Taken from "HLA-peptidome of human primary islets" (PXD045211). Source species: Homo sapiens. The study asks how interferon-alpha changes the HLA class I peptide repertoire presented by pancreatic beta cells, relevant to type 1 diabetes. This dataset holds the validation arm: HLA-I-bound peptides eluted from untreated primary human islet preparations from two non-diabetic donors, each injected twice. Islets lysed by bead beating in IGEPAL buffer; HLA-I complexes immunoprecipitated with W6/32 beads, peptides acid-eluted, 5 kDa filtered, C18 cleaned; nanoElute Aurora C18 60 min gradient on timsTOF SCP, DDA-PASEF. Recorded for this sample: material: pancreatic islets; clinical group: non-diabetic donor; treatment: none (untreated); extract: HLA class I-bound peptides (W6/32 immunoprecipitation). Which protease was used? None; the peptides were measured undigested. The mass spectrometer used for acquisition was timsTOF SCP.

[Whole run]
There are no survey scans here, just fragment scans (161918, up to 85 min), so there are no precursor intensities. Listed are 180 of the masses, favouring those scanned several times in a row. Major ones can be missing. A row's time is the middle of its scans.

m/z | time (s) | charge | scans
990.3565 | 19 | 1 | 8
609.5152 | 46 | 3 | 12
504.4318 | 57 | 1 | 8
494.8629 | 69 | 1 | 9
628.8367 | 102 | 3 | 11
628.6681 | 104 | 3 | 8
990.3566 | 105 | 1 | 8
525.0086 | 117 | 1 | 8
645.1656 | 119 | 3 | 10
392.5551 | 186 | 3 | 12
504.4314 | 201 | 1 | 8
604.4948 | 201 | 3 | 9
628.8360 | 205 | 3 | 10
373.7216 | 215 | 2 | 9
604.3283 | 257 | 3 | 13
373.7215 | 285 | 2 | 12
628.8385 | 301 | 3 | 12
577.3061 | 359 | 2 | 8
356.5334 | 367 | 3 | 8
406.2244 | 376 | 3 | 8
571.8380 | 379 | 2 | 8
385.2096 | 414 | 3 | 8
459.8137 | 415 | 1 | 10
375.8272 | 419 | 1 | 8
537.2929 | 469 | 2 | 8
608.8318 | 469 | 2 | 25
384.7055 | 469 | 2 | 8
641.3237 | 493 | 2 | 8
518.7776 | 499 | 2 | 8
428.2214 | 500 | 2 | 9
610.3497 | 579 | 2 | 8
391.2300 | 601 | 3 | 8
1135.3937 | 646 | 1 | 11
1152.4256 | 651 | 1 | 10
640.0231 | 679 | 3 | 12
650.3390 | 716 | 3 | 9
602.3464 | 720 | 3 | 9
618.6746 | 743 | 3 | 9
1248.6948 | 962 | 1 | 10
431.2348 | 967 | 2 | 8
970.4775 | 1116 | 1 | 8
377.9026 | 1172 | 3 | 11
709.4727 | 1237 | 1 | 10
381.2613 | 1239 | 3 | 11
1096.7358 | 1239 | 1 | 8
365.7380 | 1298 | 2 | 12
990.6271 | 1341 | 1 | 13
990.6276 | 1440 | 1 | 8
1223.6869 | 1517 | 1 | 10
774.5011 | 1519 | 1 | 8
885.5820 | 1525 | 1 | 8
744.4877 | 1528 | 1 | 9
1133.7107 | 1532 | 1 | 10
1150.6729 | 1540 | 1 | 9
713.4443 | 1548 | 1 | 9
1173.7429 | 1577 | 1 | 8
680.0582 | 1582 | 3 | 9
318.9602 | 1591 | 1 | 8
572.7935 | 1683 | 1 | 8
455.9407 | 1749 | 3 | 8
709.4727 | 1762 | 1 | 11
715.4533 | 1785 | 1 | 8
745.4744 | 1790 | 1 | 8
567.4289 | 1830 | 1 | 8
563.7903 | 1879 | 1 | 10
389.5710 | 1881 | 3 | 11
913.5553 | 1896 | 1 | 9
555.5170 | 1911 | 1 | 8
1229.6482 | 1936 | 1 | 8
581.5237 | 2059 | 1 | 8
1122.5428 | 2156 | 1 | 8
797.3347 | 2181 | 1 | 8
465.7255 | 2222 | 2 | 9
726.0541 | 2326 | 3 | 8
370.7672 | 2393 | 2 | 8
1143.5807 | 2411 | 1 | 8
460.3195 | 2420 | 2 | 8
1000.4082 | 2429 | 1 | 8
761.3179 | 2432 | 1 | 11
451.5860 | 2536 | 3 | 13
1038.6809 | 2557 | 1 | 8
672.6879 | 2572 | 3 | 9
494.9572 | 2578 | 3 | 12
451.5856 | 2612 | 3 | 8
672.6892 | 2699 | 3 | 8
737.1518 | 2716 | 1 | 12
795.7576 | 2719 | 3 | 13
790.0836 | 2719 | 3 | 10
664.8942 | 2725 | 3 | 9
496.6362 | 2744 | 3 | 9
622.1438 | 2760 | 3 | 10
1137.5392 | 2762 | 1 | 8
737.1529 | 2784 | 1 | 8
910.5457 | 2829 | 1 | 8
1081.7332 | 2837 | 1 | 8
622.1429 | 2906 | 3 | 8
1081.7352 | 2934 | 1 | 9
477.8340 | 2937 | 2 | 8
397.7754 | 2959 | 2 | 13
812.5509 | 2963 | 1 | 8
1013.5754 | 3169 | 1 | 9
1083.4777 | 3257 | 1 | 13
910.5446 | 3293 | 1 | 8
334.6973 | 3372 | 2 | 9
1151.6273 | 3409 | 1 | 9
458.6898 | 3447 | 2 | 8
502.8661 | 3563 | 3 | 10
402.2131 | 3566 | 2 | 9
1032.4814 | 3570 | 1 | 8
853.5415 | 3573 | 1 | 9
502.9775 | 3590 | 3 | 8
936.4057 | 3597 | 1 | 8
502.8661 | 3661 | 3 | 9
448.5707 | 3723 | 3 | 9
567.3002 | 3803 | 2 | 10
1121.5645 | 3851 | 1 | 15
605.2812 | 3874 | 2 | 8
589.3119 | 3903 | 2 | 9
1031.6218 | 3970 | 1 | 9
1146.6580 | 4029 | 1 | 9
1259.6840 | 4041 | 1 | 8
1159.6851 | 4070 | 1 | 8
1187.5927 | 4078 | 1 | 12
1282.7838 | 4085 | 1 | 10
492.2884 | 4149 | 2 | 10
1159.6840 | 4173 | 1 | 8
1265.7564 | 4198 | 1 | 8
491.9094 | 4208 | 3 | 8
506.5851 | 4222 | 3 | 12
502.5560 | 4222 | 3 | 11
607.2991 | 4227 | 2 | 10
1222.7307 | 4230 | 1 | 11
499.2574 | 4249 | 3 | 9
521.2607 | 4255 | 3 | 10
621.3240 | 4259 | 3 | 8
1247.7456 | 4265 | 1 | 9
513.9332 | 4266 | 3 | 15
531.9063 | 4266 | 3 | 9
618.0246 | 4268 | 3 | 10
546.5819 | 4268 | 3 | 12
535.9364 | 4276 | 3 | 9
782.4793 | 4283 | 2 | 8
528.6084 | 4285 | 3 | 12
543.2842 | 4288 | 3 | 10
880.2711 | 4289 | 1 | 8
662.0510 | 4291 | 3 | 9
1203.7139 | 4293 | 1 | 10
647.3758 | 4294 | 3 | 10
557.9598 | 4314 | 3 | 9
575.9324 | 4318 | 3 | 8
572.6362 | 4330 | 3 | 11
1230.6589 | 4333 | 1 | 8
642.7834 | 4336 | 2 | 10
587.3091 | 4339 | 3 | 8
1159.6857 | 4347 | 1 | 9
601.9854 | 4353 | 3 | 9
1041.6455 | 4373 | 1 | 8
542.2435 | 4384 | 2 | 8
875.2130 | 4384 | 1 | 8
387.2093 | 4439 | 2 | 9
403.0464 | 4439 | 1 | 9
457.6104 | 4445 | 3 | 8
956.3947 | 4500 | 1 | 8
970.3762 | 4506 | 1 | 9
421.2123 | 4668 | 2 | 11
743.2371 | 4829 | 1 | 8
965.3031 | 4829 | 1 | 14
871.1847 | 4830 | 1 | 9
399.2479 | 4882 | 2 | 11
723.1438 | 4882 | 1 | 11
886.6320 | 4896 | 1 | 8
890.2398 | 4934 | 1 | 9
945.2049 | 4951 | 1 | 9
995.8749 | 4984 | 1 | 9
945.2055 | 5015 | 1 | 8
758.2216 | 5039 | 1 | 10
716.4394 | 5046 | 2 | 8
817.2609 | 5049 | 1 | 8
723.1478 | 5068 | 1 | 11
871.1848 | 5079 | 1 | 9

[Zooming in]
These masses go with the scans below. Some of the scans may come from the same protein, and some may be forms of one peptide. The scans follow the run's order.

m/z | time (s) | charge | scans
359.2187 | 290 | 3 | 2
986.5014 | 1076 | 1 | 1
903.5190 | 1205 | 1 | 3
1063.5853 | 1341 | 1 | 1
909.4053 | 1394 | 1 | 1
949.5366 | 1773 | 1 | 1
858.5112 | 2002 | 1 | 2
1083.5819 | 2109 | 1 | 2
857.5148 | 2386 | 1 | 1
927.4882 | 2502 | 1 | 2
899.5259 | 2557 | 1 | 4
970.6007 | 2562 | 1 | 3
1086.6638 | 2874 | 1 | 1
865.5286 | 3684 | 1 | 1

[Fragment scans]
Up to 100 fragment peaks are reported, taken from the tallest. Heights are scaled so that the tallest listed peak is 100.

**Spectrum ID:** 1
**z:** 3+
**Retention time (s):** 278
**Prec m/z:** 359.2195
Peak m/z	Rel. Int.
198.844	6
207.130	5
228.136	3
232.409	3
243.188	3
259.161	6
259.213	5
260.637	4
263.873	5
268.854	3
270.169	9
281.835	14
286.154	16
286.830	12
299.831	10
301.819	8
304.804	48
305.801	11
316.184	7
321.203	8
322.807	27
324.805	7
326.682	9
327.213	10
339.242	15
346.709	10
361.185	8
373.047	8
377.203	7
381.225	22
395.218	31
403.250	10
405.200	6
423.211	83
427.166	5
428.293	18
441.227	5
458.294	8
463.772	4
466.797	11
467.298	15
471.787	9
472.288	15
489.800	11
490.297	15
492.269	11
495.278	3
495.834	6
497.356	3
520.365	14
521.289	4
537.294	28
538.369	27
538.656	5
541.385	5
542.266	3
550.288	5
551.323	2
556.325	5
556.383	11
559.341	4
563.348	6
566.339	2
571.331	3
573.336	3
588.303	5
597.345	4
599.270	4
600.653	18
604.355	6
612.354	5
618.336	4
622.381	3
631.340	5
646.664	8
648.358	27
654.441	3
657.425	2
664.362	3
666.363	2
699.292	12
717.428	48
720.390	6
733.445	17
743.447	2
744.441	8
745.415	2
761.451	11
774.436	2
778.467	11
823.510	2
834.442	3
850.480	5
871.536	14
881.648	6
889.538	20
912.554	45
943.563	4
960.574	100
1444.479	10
Proposed peptide: REHPKLKAP (prob. 99%)
From: Mucosa-associated lymphoid tissue lymphoma translocation protein 1 (MALT1, Q9UDY8)
Ion assignments:
960.57: b8
423.21: b3
395.22: a3
648.36: b5
538.37: internal PKLKA
381.23: b6^2
889.54: b7
428.29: y4
733.45: a6
286.15: b2
339.24: internal PKL
871.54: b7-H2O
761.45: b6
556.38: y5
471.79: b8-H2O^2
405.20: b3-H2O
631.34: b5-NH3
260.64: b4^2

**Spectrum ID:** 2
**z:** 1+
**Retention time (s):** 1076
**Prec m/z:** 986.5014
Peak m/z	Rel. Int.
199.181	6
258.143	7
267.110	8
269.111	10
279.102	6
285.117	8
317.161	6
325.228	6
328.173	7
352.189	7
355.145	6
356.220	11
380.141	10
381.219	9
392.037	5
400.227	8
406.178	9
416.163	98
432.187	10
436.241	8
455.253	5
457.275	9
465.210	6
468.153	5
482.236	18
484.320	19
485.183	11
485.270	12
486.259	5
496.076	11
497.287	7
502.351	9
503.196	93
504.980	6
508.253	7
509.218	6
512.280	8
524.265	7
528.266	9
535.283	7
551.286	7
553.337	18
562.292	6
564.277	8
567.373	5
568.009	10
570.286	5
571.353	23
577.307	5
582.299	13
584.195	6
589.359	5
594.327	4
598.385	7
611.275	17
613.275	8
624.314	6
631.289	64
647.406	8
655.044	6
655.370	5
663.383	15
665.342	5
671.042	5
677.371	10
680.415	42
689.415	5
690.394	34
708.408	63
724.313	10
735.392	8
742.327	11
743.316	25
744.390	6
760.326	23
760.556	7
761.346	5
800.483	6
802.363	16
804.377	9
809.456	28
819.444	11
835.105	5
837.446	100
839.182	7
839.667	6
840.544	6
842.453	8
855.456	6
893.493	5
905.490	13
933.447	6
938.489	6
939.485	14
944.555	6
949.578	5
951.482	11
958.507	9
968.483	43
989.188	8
Proposed peptide: LIEKSHEM (prob. 99%)
From: Uveal autoantigen with coiled-coil domains and ankyrin repeats (UACA, Q9BZF9)
Ion assignments:
837.45: b7
416.16: y3
503.20: y4
631.29: y5
708.41: b6
968.48: parent-H2O
680.42: a6
690.39: b6-H2O
809.46: a7
743.32: y6-NH3
760.33: y6
571.35: b5
484.32: b4
553.34: b5-H2O
482.24: internal EKSH
742.33: y6-H2O
819.44: b7-H2O
485.18: y4-H2O
356.22: b3
613.28: y5-H2O
267.11: internal HE
258.14: internal EK
279.10: y2
199.18: a2

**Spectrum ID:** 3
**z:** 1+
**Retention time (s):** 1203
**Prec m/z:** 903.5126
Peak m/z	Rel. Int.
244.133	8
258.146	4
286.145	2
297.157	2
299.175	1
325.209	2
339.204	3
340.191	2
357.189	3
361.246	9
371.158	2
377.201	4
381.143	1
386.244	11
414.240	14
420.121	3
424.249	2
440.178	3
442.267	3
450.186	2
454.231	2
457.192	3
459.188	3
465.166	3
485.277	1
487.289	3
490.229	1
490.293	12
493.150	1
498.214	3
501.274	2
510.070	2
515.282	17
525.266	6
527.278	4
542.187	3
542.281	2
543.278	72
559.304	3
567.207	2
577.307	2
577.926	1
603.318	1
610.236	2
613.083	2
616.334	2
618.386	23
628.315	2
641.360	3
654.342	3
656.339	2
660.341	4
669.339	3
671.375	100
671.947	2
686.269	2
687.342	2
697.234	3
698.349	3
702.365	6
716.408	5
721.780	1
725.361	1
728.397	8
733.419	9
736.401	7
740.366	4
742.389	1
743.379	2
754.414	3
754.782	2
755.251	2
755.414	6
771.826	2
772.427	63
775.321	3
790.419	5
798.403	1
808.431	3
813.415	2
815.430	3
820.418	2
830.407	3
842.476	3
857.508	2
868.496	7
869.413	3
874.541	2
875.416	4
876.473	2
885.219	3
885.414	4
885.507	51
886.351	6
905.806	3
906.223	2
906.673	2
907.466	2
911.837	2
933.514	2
Proposed peptide: GIDKEKTI (prob. 95%)
From: Ubiquitin D (UBD, O15205)
Ion assignments:
671.38: b6
543.28: b5
772.43: b7
885.51: parent-H2O
618.39: y5
515.28: a5
414.24: b4
490.29: y4
386.24: a4
733.42: y6
361.25: y3
244.13: internal DK
525.27: b5-H2O
755.41: b7-NH3
716.41: y6-NH3
258.15: a3
654.34: b6-NH3
487.29: internal KEKT
754.41: b7-H2O
286.15: b3
501.27: internal DKEK

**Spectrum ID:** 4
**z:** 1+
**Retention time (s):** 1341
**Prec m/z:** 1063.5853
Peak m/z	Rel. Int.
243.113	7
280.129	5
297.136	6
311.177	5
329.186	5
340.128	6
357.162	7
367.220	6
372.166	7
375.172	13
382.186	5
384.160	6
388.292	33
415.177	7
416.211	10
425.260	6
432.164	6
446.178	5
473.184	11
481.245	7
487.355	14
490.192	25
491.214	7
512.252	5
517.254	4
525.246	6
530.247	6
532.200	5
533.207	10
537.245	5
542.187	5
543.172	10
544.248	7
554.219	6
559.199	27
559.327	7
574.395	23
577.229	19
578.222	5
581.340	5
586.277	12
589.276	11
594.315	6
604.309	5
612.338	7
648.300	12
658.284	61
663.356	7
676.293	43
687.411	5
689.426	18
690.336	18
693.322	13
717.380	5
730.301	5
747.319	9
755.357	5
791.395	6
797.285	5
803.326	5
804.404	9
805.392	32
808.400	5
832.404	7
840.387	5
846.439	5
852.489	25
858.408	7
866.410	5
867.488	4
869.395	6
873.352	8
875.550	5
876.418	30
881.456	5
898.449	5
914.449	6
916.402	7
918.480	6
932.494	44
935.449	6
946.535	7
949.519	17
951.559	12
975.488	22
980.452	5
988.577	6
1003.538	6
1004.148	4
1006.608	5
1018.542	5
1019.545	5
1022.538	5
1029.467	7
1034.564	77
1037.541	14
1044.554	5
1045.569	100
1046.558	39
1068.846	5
Proposed peptide: NPYDSVKKI (prob. 99%)
From: Ubiquitin D (UBD, O15205)
Ion assignments:
1045.57: parent-H2O
658.28: b6-H2O
932.49: b8
676.29: b6
1046.56: parent-NH3
388.29: y3
559.20: b5-H2O
852.49: y7
490.19: b4
574.40: y5
577.23: b5
689.43: y6
949.52: y8
487.36: y4
375.17: b3
648.30: a6
473.18: b4-NH3
804.40: b7
914.45: b8-H2O

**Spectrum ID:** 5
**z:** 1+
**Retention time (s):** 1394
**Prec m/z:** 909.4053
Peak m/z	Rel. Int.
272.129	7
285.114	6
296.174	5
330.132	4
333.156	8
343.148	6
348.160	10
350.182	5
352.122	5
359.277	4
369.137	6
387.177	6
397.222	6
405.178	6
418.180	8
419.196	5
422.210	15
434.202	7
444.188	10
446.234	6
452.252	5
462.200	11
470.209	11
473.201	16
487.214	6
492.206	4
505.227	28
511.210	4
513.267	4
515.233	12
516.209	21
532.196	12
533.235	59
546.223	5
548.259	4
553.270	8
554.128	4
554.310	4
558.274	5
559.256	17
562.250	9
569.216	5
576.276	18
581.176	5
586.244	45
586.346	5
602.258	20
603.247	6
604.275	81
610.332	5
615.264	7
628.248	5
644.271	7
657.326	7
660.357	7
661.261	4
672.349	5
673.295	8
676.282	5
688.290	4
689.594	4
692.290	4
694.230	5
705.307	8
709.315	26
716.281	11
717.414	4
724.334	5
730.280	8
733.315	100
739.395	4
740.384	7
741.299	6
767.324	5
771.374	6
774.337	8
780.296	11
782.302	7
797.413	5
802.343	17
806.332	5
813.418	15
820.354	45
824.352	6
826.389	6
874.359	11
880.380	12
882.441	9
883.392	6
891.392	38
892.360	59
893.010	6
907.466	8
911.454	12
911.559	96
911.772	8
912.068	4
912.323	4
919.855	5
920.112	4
Proposed peptide: AEFGQAESA (prob. 99%)
From: 26S proteasome non-ATPase regulatory subunit 4 (PSMD4, P55036)
Ion assignments:
733.32: b7
604.28: b6
533.24: b5
892.36: parent-NH3
820.35: b8
891.39: parent-H2O
505.23: y5
709.32: y7
516.21: b5-NH3
576.28: a6
802.34: b8-H2O
515.23: b5-H2O
462.20: internal EFGQ
716.28: b7-NH3
348.16: b3
562.25: y6
333.16: internal FGQ
487.21: y5-H2O
387.18: b4-H2O
405.18: b4
692.29: y7-NH3

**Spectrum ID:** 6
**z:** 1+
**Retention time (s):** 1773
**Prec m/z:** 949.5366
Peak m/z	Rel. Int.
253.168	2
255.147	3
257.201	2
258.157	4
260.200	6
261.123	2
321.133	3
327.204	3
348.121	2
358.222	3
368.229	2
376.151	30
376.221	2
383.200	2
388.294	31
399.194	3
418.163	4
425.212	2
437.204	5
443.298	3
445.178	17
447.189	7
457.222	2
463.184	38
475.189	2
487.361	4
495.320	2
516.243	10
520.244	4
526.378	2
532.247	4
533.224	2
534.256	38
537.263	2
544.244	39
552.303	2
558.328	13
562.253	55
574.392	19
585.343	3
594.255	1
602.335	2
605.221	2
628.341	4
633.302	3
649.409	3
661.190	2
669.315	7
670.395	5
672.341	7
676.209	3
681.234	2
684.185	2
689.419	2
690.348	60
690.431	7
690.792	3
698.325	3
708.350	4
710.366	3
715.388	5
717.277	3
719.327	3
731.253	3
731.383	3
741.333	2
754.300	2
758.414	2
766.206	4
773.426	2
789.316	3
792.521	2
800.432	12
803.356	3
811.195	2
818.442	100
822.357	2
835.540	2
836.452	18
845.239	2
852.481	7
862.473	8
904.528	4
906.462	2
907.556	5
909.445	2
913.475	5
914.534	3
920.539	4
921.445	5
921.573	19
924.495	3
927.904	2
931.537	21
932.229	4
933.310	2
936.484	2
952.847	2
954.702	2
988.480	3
Against scan 4, the neutral mass is about 114.05 Da lighter. Shared peaks include that scan's y3, y4, y5, y6 and y7. Moved by the same mass: scan 4's b3 to 261.12 (b2 here), b4 to 376.15 (b3 here), b5 to 463.18 (b4 here), b6 to 562.25 (b5 here), b7 to 690.35 (b6 here).
Proposed peptide: PYDSVKKI (prob. 99%)
From: Ubiquitin D (UBD, O15205)
Ion assignments:
818.44: b7
690.35: b6
562.25: b5
544.24: b5-H2O
534.26: a5
463.18: b4
388.29: y3
376.15: b3
931.54: parent-H2O
574.39: y5
445.18: b4-H2O
800.43: b7-H2O
852.48: y7
672.34: b6-H2O
260.20: y2
487.36: y4
443.30: internal SVKK
261.12: b2
689.42: y6
257.20: internal KK

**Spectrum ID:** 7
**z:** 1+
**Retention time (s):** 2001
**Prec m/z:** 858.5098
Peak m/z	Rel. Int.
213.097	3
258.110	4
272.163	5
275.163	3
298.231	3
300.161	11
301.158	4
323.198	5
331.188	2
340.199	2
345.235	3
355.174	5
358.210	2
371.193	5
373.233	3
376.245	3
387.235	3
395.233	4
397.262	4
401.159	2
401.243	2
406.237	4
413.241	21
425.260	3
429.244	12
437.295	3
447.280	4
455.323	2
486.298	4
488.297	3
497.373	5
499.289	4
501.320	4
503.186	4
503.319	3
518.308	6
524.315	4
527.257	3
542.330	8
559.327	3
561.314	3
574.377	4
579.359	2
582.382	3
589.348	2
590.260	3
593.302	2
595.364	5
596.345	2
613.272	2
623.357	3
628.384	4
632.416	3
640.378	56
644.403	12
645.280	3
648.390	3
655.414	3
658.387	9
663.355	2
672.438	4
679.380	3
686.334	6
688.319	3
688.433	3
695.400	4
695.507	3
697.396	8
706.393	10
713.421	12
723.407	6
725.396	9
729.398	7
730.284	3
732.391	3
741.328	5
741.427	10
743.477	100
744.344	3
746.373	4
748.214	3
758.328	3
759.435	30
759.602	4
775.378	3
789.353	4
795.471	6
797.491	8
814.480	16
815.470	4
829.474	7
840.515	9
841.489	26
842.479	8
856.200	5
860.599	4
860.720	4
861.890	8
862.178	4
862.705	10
Proposed peptide: DAILARTV (prob. 99%)
From: Laminin subunit beta-2 (LAMB2, P55268)
Ion assignments:
743.48: y7
640.38: b6
841.49: parent-NH3
413.24: b4
429.24: y4-NH3
713.42: a7
300.16: b3
741.43: b7
542.33: y5-NH3
842.48: parent-NH3+i
723.41: b7-H2O
272.16: a3
672.44: y6
395.23: b4-H2O
655.41: y6-NH3
623.36: b6-NH3

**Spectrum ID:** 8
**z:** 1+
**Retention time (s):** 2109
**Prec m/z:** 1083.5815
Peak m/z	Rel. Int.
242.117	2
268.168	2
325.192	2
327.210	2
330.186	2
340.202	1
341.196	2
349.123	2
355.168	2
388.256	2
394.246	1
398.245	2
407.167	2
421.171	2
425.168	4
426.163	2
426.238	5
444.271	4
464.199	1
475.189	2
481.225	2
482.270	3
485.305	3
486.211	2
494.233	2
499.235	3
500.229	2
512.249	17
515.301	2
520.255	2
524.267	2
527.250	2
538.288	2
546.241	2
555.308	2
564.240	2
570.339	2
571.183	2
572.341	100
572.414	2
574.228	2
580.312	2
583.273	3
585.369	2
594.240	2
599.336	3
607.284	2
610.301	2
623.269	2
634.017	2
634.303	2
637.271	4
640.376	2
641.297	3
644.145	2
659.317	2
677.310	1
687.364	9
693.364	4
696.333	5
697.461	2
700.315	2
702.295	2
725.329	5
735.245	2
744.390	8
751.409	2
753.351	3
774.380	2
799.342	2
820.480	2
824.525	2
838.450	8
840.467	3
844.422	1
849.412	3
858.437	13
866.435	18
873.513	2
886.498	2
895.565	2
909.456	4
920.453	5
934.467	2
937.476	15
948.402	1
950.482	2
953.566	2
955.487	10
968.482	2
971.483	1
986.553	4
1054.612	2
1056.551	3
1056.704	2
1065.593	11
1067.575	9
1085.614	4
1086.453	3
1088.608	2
Proposed peptide: PKNGDPSGLAK (prob. 99%)
From: Phosphatidate phosphatase LPIN1 (LPIN1, Q14693)
Ion assignments:
572.34: y6
866.44: b9
512.25: b5
937.48: b10
858.44: y9
1065.59: parent-H2O
687.36: y7
838.45: a9
744.39: y8
696.33: b7
426.24: internal PSGLA
920.45: b10-NH3
753.35: b8
849.41: b9-NH3
388.26: y4
494.23: b5-H2O
555.31: y6-NH3
242.12: internal PSG
340.20: b3

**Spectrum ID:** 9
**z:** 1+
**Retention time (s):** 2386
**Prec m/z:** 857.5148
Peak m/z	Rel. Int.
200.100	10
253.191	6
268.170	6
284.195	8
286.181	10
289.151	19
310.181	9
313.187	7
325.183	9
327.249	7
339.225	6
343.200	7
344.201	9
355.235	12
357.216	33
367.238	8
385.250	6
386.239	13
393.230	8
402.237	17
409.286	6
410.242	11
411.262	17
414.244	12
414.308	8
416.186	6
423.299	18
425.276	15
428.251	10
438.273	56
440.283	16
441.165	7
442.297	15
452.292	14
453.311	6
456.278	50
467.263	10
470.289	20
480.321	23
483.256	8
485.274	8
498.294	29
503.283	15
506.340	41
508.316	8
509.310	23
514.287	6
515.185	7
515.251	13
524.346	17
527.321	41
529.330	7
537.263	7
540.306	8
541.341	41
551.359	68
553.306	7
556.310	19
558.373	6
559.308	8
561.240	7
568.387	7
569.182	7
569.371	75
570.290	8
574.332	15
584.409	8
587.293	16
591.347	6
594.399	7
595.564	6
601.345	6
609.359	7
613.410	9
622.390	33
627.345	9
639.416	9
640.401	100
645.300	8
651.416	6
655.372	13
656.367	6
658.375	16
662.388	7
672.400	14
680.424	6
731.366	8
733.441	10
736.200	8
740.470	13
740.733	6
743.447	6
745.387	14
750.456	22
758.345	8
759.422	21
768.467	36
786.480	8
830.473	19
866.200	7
Proposed peptide: VLAATLAQA (prob. 98%)
From: Laminin subunit beta-2 (LAMB2, P55268)
Ion assignments:
640.40: b7
569.37: b6
551.36: b6-H2O
438.27: b5-H2O
456.28: b5
768.47: b8
357.22: internal LAAT
622.39: b7-H2O
750.46: b8-H2O
556.31: y6-H2O
289.15: y3
402.24: y4
503.28: y5
574.33: y6
740.47: a8
355.24: b4
200.10: y2-H2O
286.18: internal ATL
627.35: y7-H2O
284.20: b3
485.27: y5-H2O
313.19: internal LAQ
268.17: internal ATL-H2O

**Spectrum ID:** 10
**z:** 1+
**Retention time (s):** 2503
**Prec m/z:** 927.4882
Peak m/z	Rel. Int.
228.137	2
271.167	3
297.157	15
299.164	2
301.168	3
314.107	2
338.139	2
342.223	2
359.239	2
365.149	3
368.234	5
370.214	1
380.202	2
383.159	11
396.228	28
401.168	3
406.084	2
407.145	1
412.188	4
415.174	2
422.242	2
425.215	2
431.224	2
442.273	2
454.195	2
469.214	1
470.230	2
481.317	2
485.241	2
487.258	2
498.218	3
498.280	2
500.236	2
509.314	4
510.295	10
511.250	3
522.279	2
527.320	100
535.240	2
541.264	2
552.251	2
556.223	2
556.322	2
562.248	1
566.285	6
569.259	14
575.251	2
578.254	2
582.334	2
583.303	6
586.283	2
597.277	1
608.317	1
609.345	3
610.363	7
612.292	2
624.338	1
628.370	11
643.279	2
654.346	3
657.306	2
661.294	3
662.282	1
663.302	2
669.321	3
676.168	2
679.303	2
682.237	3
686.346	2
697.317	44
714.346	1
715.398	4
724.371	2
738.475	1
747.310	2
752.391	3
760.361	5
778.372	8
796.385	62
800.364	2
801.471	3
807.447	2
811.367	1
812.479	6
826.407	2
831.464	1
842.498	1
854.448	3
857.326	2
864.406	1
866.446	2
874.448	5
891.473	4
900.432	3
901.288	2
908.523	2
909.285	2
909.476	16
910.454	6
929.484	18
Proposed peptide: DPSTPAQVI (prob. 99%)
From: Phosphatidate phosphatase LPIN1 (LPIN1, Q14693)
Ion assignments:
527.32: y5
796.39: b8
697.32: b7
396.23: internal PAQV
909.48: parent-H2O
297.16: internal PAQ
569.26: b6
383.16: b4-H2O
628.37: y6
510.30: y5-NH3
778.37: b8-H2O
610.36: y6-H2O
910.45: parent-NH3
715.40: y7
401.17: b4
498.22: b5
669.32: a7
541.26: a6
470.23: a5
679.30: b7-H2O
228.14: internal QV

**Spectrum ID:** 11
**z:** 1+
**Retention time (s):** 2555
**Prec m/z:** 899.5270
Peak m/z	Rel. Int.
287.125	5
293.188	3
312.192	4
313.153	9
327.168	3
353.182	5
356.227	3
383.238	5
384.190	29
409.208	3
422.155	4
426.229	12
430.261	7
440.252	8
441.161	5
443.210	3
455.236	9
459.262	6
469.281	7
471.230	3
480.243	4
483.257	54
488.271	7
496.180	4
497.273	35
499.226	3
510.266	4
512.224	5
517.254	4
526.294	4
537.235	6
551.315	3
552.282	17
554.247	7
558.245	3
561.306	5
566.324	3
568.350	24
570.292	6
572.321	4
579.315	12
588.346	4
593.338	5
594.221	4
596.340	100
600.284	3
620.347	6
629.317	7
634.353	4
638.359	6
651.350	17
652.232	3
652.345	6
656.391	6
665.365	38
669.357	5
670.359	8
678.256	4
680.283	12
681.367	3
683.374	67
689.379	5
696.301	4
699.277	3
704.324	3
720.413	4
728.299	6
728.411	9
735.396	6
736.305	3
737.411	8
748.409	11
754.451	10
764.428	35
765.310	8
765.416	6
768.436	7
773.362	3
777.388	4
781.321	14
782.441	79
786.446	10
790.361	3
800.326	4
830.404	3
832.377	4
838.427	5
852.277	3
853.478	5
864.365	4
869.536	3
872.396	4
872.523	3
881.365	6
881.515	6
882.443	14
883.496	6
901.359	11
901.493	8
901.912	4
Proposed peptide: IPTNAVSVV (prob. 99%)
From: Lipopolysaccharide-responsive and beige-like anchor protein (LRBA, P50851)
Ion assignments:
596.34: b6
782.44: b8
683.37: b7
483.26: internal PTNAV
665.37: b7-H2O
497.27: b5
764.43: b8-H2O
384.19: internal PTNA
568.35: a6
579.32: b6-NH3
426.23: b4
754.45: a8
786.45: y8
313.15: internal PTN
469.28: a5
765.42: b8-NH3
570.29: internal PTNAVS
881.52: parent-H2O
689.38: y7
312.19: b3
480.24: b5-NH3
409.21: b4-NH3

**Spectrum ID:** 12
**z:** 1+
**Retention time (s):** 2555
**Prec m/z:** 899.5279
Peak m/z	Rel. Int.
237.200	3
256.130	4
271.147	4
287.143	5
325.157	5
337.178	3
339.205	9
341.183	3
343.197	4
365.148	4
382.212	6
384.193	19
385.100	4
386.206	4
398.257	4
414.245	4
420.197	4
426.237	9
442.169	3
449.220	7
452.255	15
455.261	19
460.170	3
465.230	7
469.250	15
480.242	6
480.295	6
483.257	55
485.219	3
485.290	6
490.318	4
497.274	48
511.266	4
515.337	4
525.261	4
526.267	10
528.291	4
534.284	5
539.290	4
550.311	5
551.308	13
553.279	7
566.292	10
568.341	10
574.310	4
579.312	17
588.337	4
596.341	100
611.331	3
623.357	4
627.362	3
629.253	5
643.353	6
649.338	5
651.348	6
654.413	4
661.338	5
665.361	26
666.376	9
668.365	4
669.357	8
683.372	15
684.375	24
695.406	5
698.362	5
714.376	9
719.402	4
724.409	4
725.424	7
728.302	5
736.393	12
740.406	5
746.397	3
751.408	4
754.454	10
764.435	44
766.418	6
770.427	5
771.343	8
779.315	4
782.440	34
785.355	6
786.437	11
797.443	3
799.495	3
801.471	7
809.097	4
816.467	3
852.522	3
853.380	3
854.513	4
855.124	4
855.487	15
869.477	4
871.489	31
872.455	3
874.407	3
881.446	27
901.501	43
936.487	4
The same precursor as scan 11 and at about the same time. Shared peaks include scan 11's b4, b5, b6, b7, b8 and y8.
Proposed peptide: IPTNAVSVV (prob. 99%)
From: Lipopolysaccharide-responsive and beige-like anchor protein (LRBA, P50851)
Ion assignments:
596.34: b6
483.26: internal PTNAV
497.27: b5
764.44: b8-H2O
782.44: b8
665.36: b7-H2O
384.19: internal PTNA
579.31: b6-NH3
683.37: b7
786.44: y8
568.34: a6
754.45: a8
426.24: b4
666.38: b7-H2O+i
480.24: b5-NH3
588.34: y6
386.21: internal TNAV

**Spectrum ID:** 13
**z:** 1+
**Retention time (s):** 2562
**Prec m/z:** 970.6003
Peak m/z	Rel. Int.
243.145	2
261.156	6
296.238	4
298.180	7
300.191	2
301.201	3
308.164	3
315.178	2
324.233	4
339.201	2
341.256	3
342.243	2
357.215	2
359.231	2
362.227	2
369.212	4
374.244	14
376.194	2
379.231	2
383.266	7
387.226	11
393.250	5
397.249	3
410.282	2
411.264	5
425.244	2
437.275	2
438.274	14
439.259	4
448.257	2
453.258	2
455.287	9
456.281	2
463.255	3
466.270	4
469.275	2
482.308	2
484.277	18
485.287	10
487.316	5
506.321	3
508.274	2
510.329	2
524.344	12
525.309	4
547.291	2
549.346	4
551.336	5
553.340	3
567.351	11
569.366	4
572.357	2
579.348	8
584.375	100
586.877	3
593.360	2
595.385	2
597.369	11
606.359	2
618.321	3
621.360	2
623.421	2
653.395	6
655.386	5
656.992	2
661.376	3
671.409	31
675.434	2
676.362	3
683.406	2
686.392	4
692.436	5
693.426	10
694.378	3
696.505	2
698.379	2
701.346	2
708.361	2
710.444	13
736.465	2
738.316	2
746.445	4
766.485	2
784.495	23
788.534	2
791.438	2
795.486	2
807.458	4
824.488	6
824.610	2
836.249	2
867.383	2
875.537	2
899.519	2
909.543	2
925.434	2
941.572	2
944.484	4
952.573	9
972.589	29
Proposed peptide: SVLSPLLNK (prob. 99%)
From: Epidermal growth factor receptor kinase substrate 8 (EPS8, Q12929)
Ion assignments:
584.38: y5
671.41: y6
784.50: y7
484.28: b5
374.24: y3
438.27: internal PLLN
710.44: b7
567.35: y5-NH3
387.23: b4
597.37: b6
485.29: b5+i
952.57: parent-H2O
579.35: b6-H2O
298.18: internal LSP
653.40: y6-H2O
824.49: b8
261.16: y2
411.26: internal LSPL
692.44: b7-H2O
487.32: y4
569.37: a6
807.46: b8-NH3
324.23: internal PLL
369.21: b4-H2O
466.27: b5-H2O
397.25: internal VLSP
456.28: a5
359.23: a4
766.49: y7-H2O
300.19: b3
243.15: y2-H2O

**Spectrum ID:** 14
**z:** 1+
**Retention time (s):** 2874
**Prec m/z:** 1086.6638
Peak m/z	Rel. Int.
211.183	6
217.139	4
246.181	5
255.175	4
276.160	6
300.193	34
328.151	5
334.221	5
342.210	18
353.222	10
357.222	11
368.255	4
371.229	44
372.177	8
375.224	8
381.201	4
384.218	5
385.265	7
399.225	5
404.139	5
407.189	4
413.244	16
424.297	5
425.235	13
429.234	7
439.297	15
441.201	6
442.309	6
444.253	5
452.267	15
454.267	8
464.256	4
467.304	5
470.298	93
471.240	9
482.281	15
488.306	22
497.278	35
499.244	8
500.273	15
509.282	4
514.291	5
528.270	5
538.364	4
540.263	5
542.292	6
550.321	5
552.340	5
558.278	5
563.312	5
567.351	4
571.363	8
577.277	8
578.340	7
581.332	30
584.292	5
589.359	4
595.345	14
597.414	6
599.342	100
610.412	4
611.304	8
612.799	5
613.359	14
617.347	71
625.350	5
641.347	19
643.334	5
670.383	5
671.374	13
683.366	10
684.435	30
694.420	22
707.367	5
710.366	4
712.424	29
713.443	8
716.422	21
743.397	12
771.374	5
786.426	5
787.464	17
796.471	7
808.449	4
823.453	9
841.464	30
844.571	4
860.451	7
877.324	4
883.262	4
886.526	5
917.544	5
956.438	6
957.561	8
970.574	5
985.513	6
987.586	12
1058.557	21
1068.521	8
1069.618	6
Proposed peptide: SLVAVELEKV (prob. 90%)
From: Conserved oligomeric Golgi complex subunit 4 (COG4, Q9H9E3)
Ion assignments:
599.34: b6
470.30: b5
617.35: y5
371.23: b4
300.19: b3
841.46: b8
684.44: a7
581.33: b6-H2O
712.42: b7
694.42: b7-H2O
488.31: y4
716.42: y6
787.46: y7
413.24: internal AVEL
500.27: internal ELEK
823.45: b8-H2O
471.24: internal VELE
372.18: internal ELE
375.22: y3
442.31: a5
1069.62: parent-NH3
886.53: y8
399.23: internal VAVE
246.18: y2

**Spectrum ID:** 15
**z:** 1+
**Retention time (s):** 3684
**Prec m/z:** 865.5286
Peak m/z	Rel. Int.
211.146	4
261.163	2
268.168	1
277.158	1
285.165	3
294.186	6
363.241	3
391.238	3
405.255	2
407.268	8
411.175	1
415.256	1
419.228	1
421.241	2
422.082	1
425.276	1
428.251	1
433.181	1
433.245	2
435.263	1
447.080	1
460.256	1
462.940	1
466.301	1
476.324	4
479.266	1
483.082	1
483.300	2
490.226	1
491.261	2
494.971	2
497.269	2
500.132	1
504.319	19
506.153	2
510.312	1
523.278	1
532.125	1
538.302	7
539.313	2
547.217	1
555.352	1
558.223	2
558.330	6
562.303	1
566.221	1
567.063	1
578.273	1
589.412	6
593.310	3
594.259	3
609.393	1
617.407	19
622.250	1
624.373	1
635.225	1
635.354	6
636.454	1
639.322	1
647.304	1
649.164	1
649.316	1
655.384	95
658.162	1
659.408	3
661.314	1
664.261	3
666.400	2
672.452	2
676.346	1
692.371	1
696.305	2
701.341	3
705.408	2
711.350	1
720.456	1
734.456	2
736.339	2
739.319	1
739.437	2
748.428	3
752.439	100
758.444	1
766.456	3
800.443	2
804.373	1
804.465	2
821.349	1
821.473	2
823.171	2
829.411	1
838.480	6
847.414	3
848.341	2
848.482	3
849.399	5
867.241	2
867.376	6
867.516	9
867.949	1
Proposed peptide: IPPPVIMV (prob. 98%)
From: ATP-binding cassette sub-family F member 2 (ABCF2, Q9UG63)
Ion assignments:
752.44: y7
655.38: y6
504.32: b5
617.41: b6
407.27: internal PPVI
538.30: internal PPVIM
558.33: y5
635.35: internal PPPVIM
589.41: a6
294.19: internal PPV
476.32: a5
211.15: b2
748.43: b7
391.24: internal PPPV
848.48: parent-NH3
405.26: b4
539.31: internal PPVIM+i
720.46: a7

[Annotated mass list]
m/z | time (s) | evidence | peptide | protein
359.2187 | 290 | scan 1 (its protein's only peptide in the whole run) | REHPKLKAP | MALT1 (rests on one peptide)
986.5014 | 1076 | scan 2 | LIEKSHEM | UACA
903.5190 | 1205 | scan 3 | GIDKEKTI | UBD
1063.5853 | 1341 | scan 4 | NPYDSVKKI | UBD
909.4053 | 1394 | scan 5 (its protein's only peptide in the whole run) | AEFGQAESA | PSMD4 (rests on one peptide)
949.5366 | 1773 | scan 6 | PYDSVKKI | UBD
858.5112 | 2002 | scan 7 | DAILARTV | LAMB2
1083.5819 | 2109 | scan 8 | PKNGDPSGLAK | LPIN1
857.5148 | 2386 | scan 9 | VLAATLAQA | LAMB2
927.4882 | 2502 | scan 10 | DPSTPAQVI | LPIN1
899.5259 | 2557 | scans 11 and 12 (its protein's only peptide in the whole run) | IPTNAVSVV | LRBA (rests on one peptide)
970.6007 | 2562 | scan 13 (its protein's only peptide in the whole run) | SVLSPLLNK | EPS8 (rests on one peptide)
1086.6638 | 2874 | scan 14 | SLVAVELEKV | COG4
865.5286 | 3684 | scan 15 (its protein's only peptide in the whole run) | IPPPVIMV | ABCF2 (rests on one peptide)

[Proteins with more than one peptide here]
- Scans 3, 4 and 6: 3 peptides of Ubiquitin D (UBD, O15205). These scans cover residues 25-33 and 67-74 of its 165 residues.
- Scans 7 and 9: 2 peptides of Laminin subunit beta-2 (LAMB2, P55268). These scans cover residues 26-34 and 1570-1577 of its 1798 residues.
- Scans 8 and 10: 2 peptides of Phosphatidate phosphatase LPIN1 (LPIN1, Q14693). These scans cover residues 132-140 and 415-425 of its 890 residues.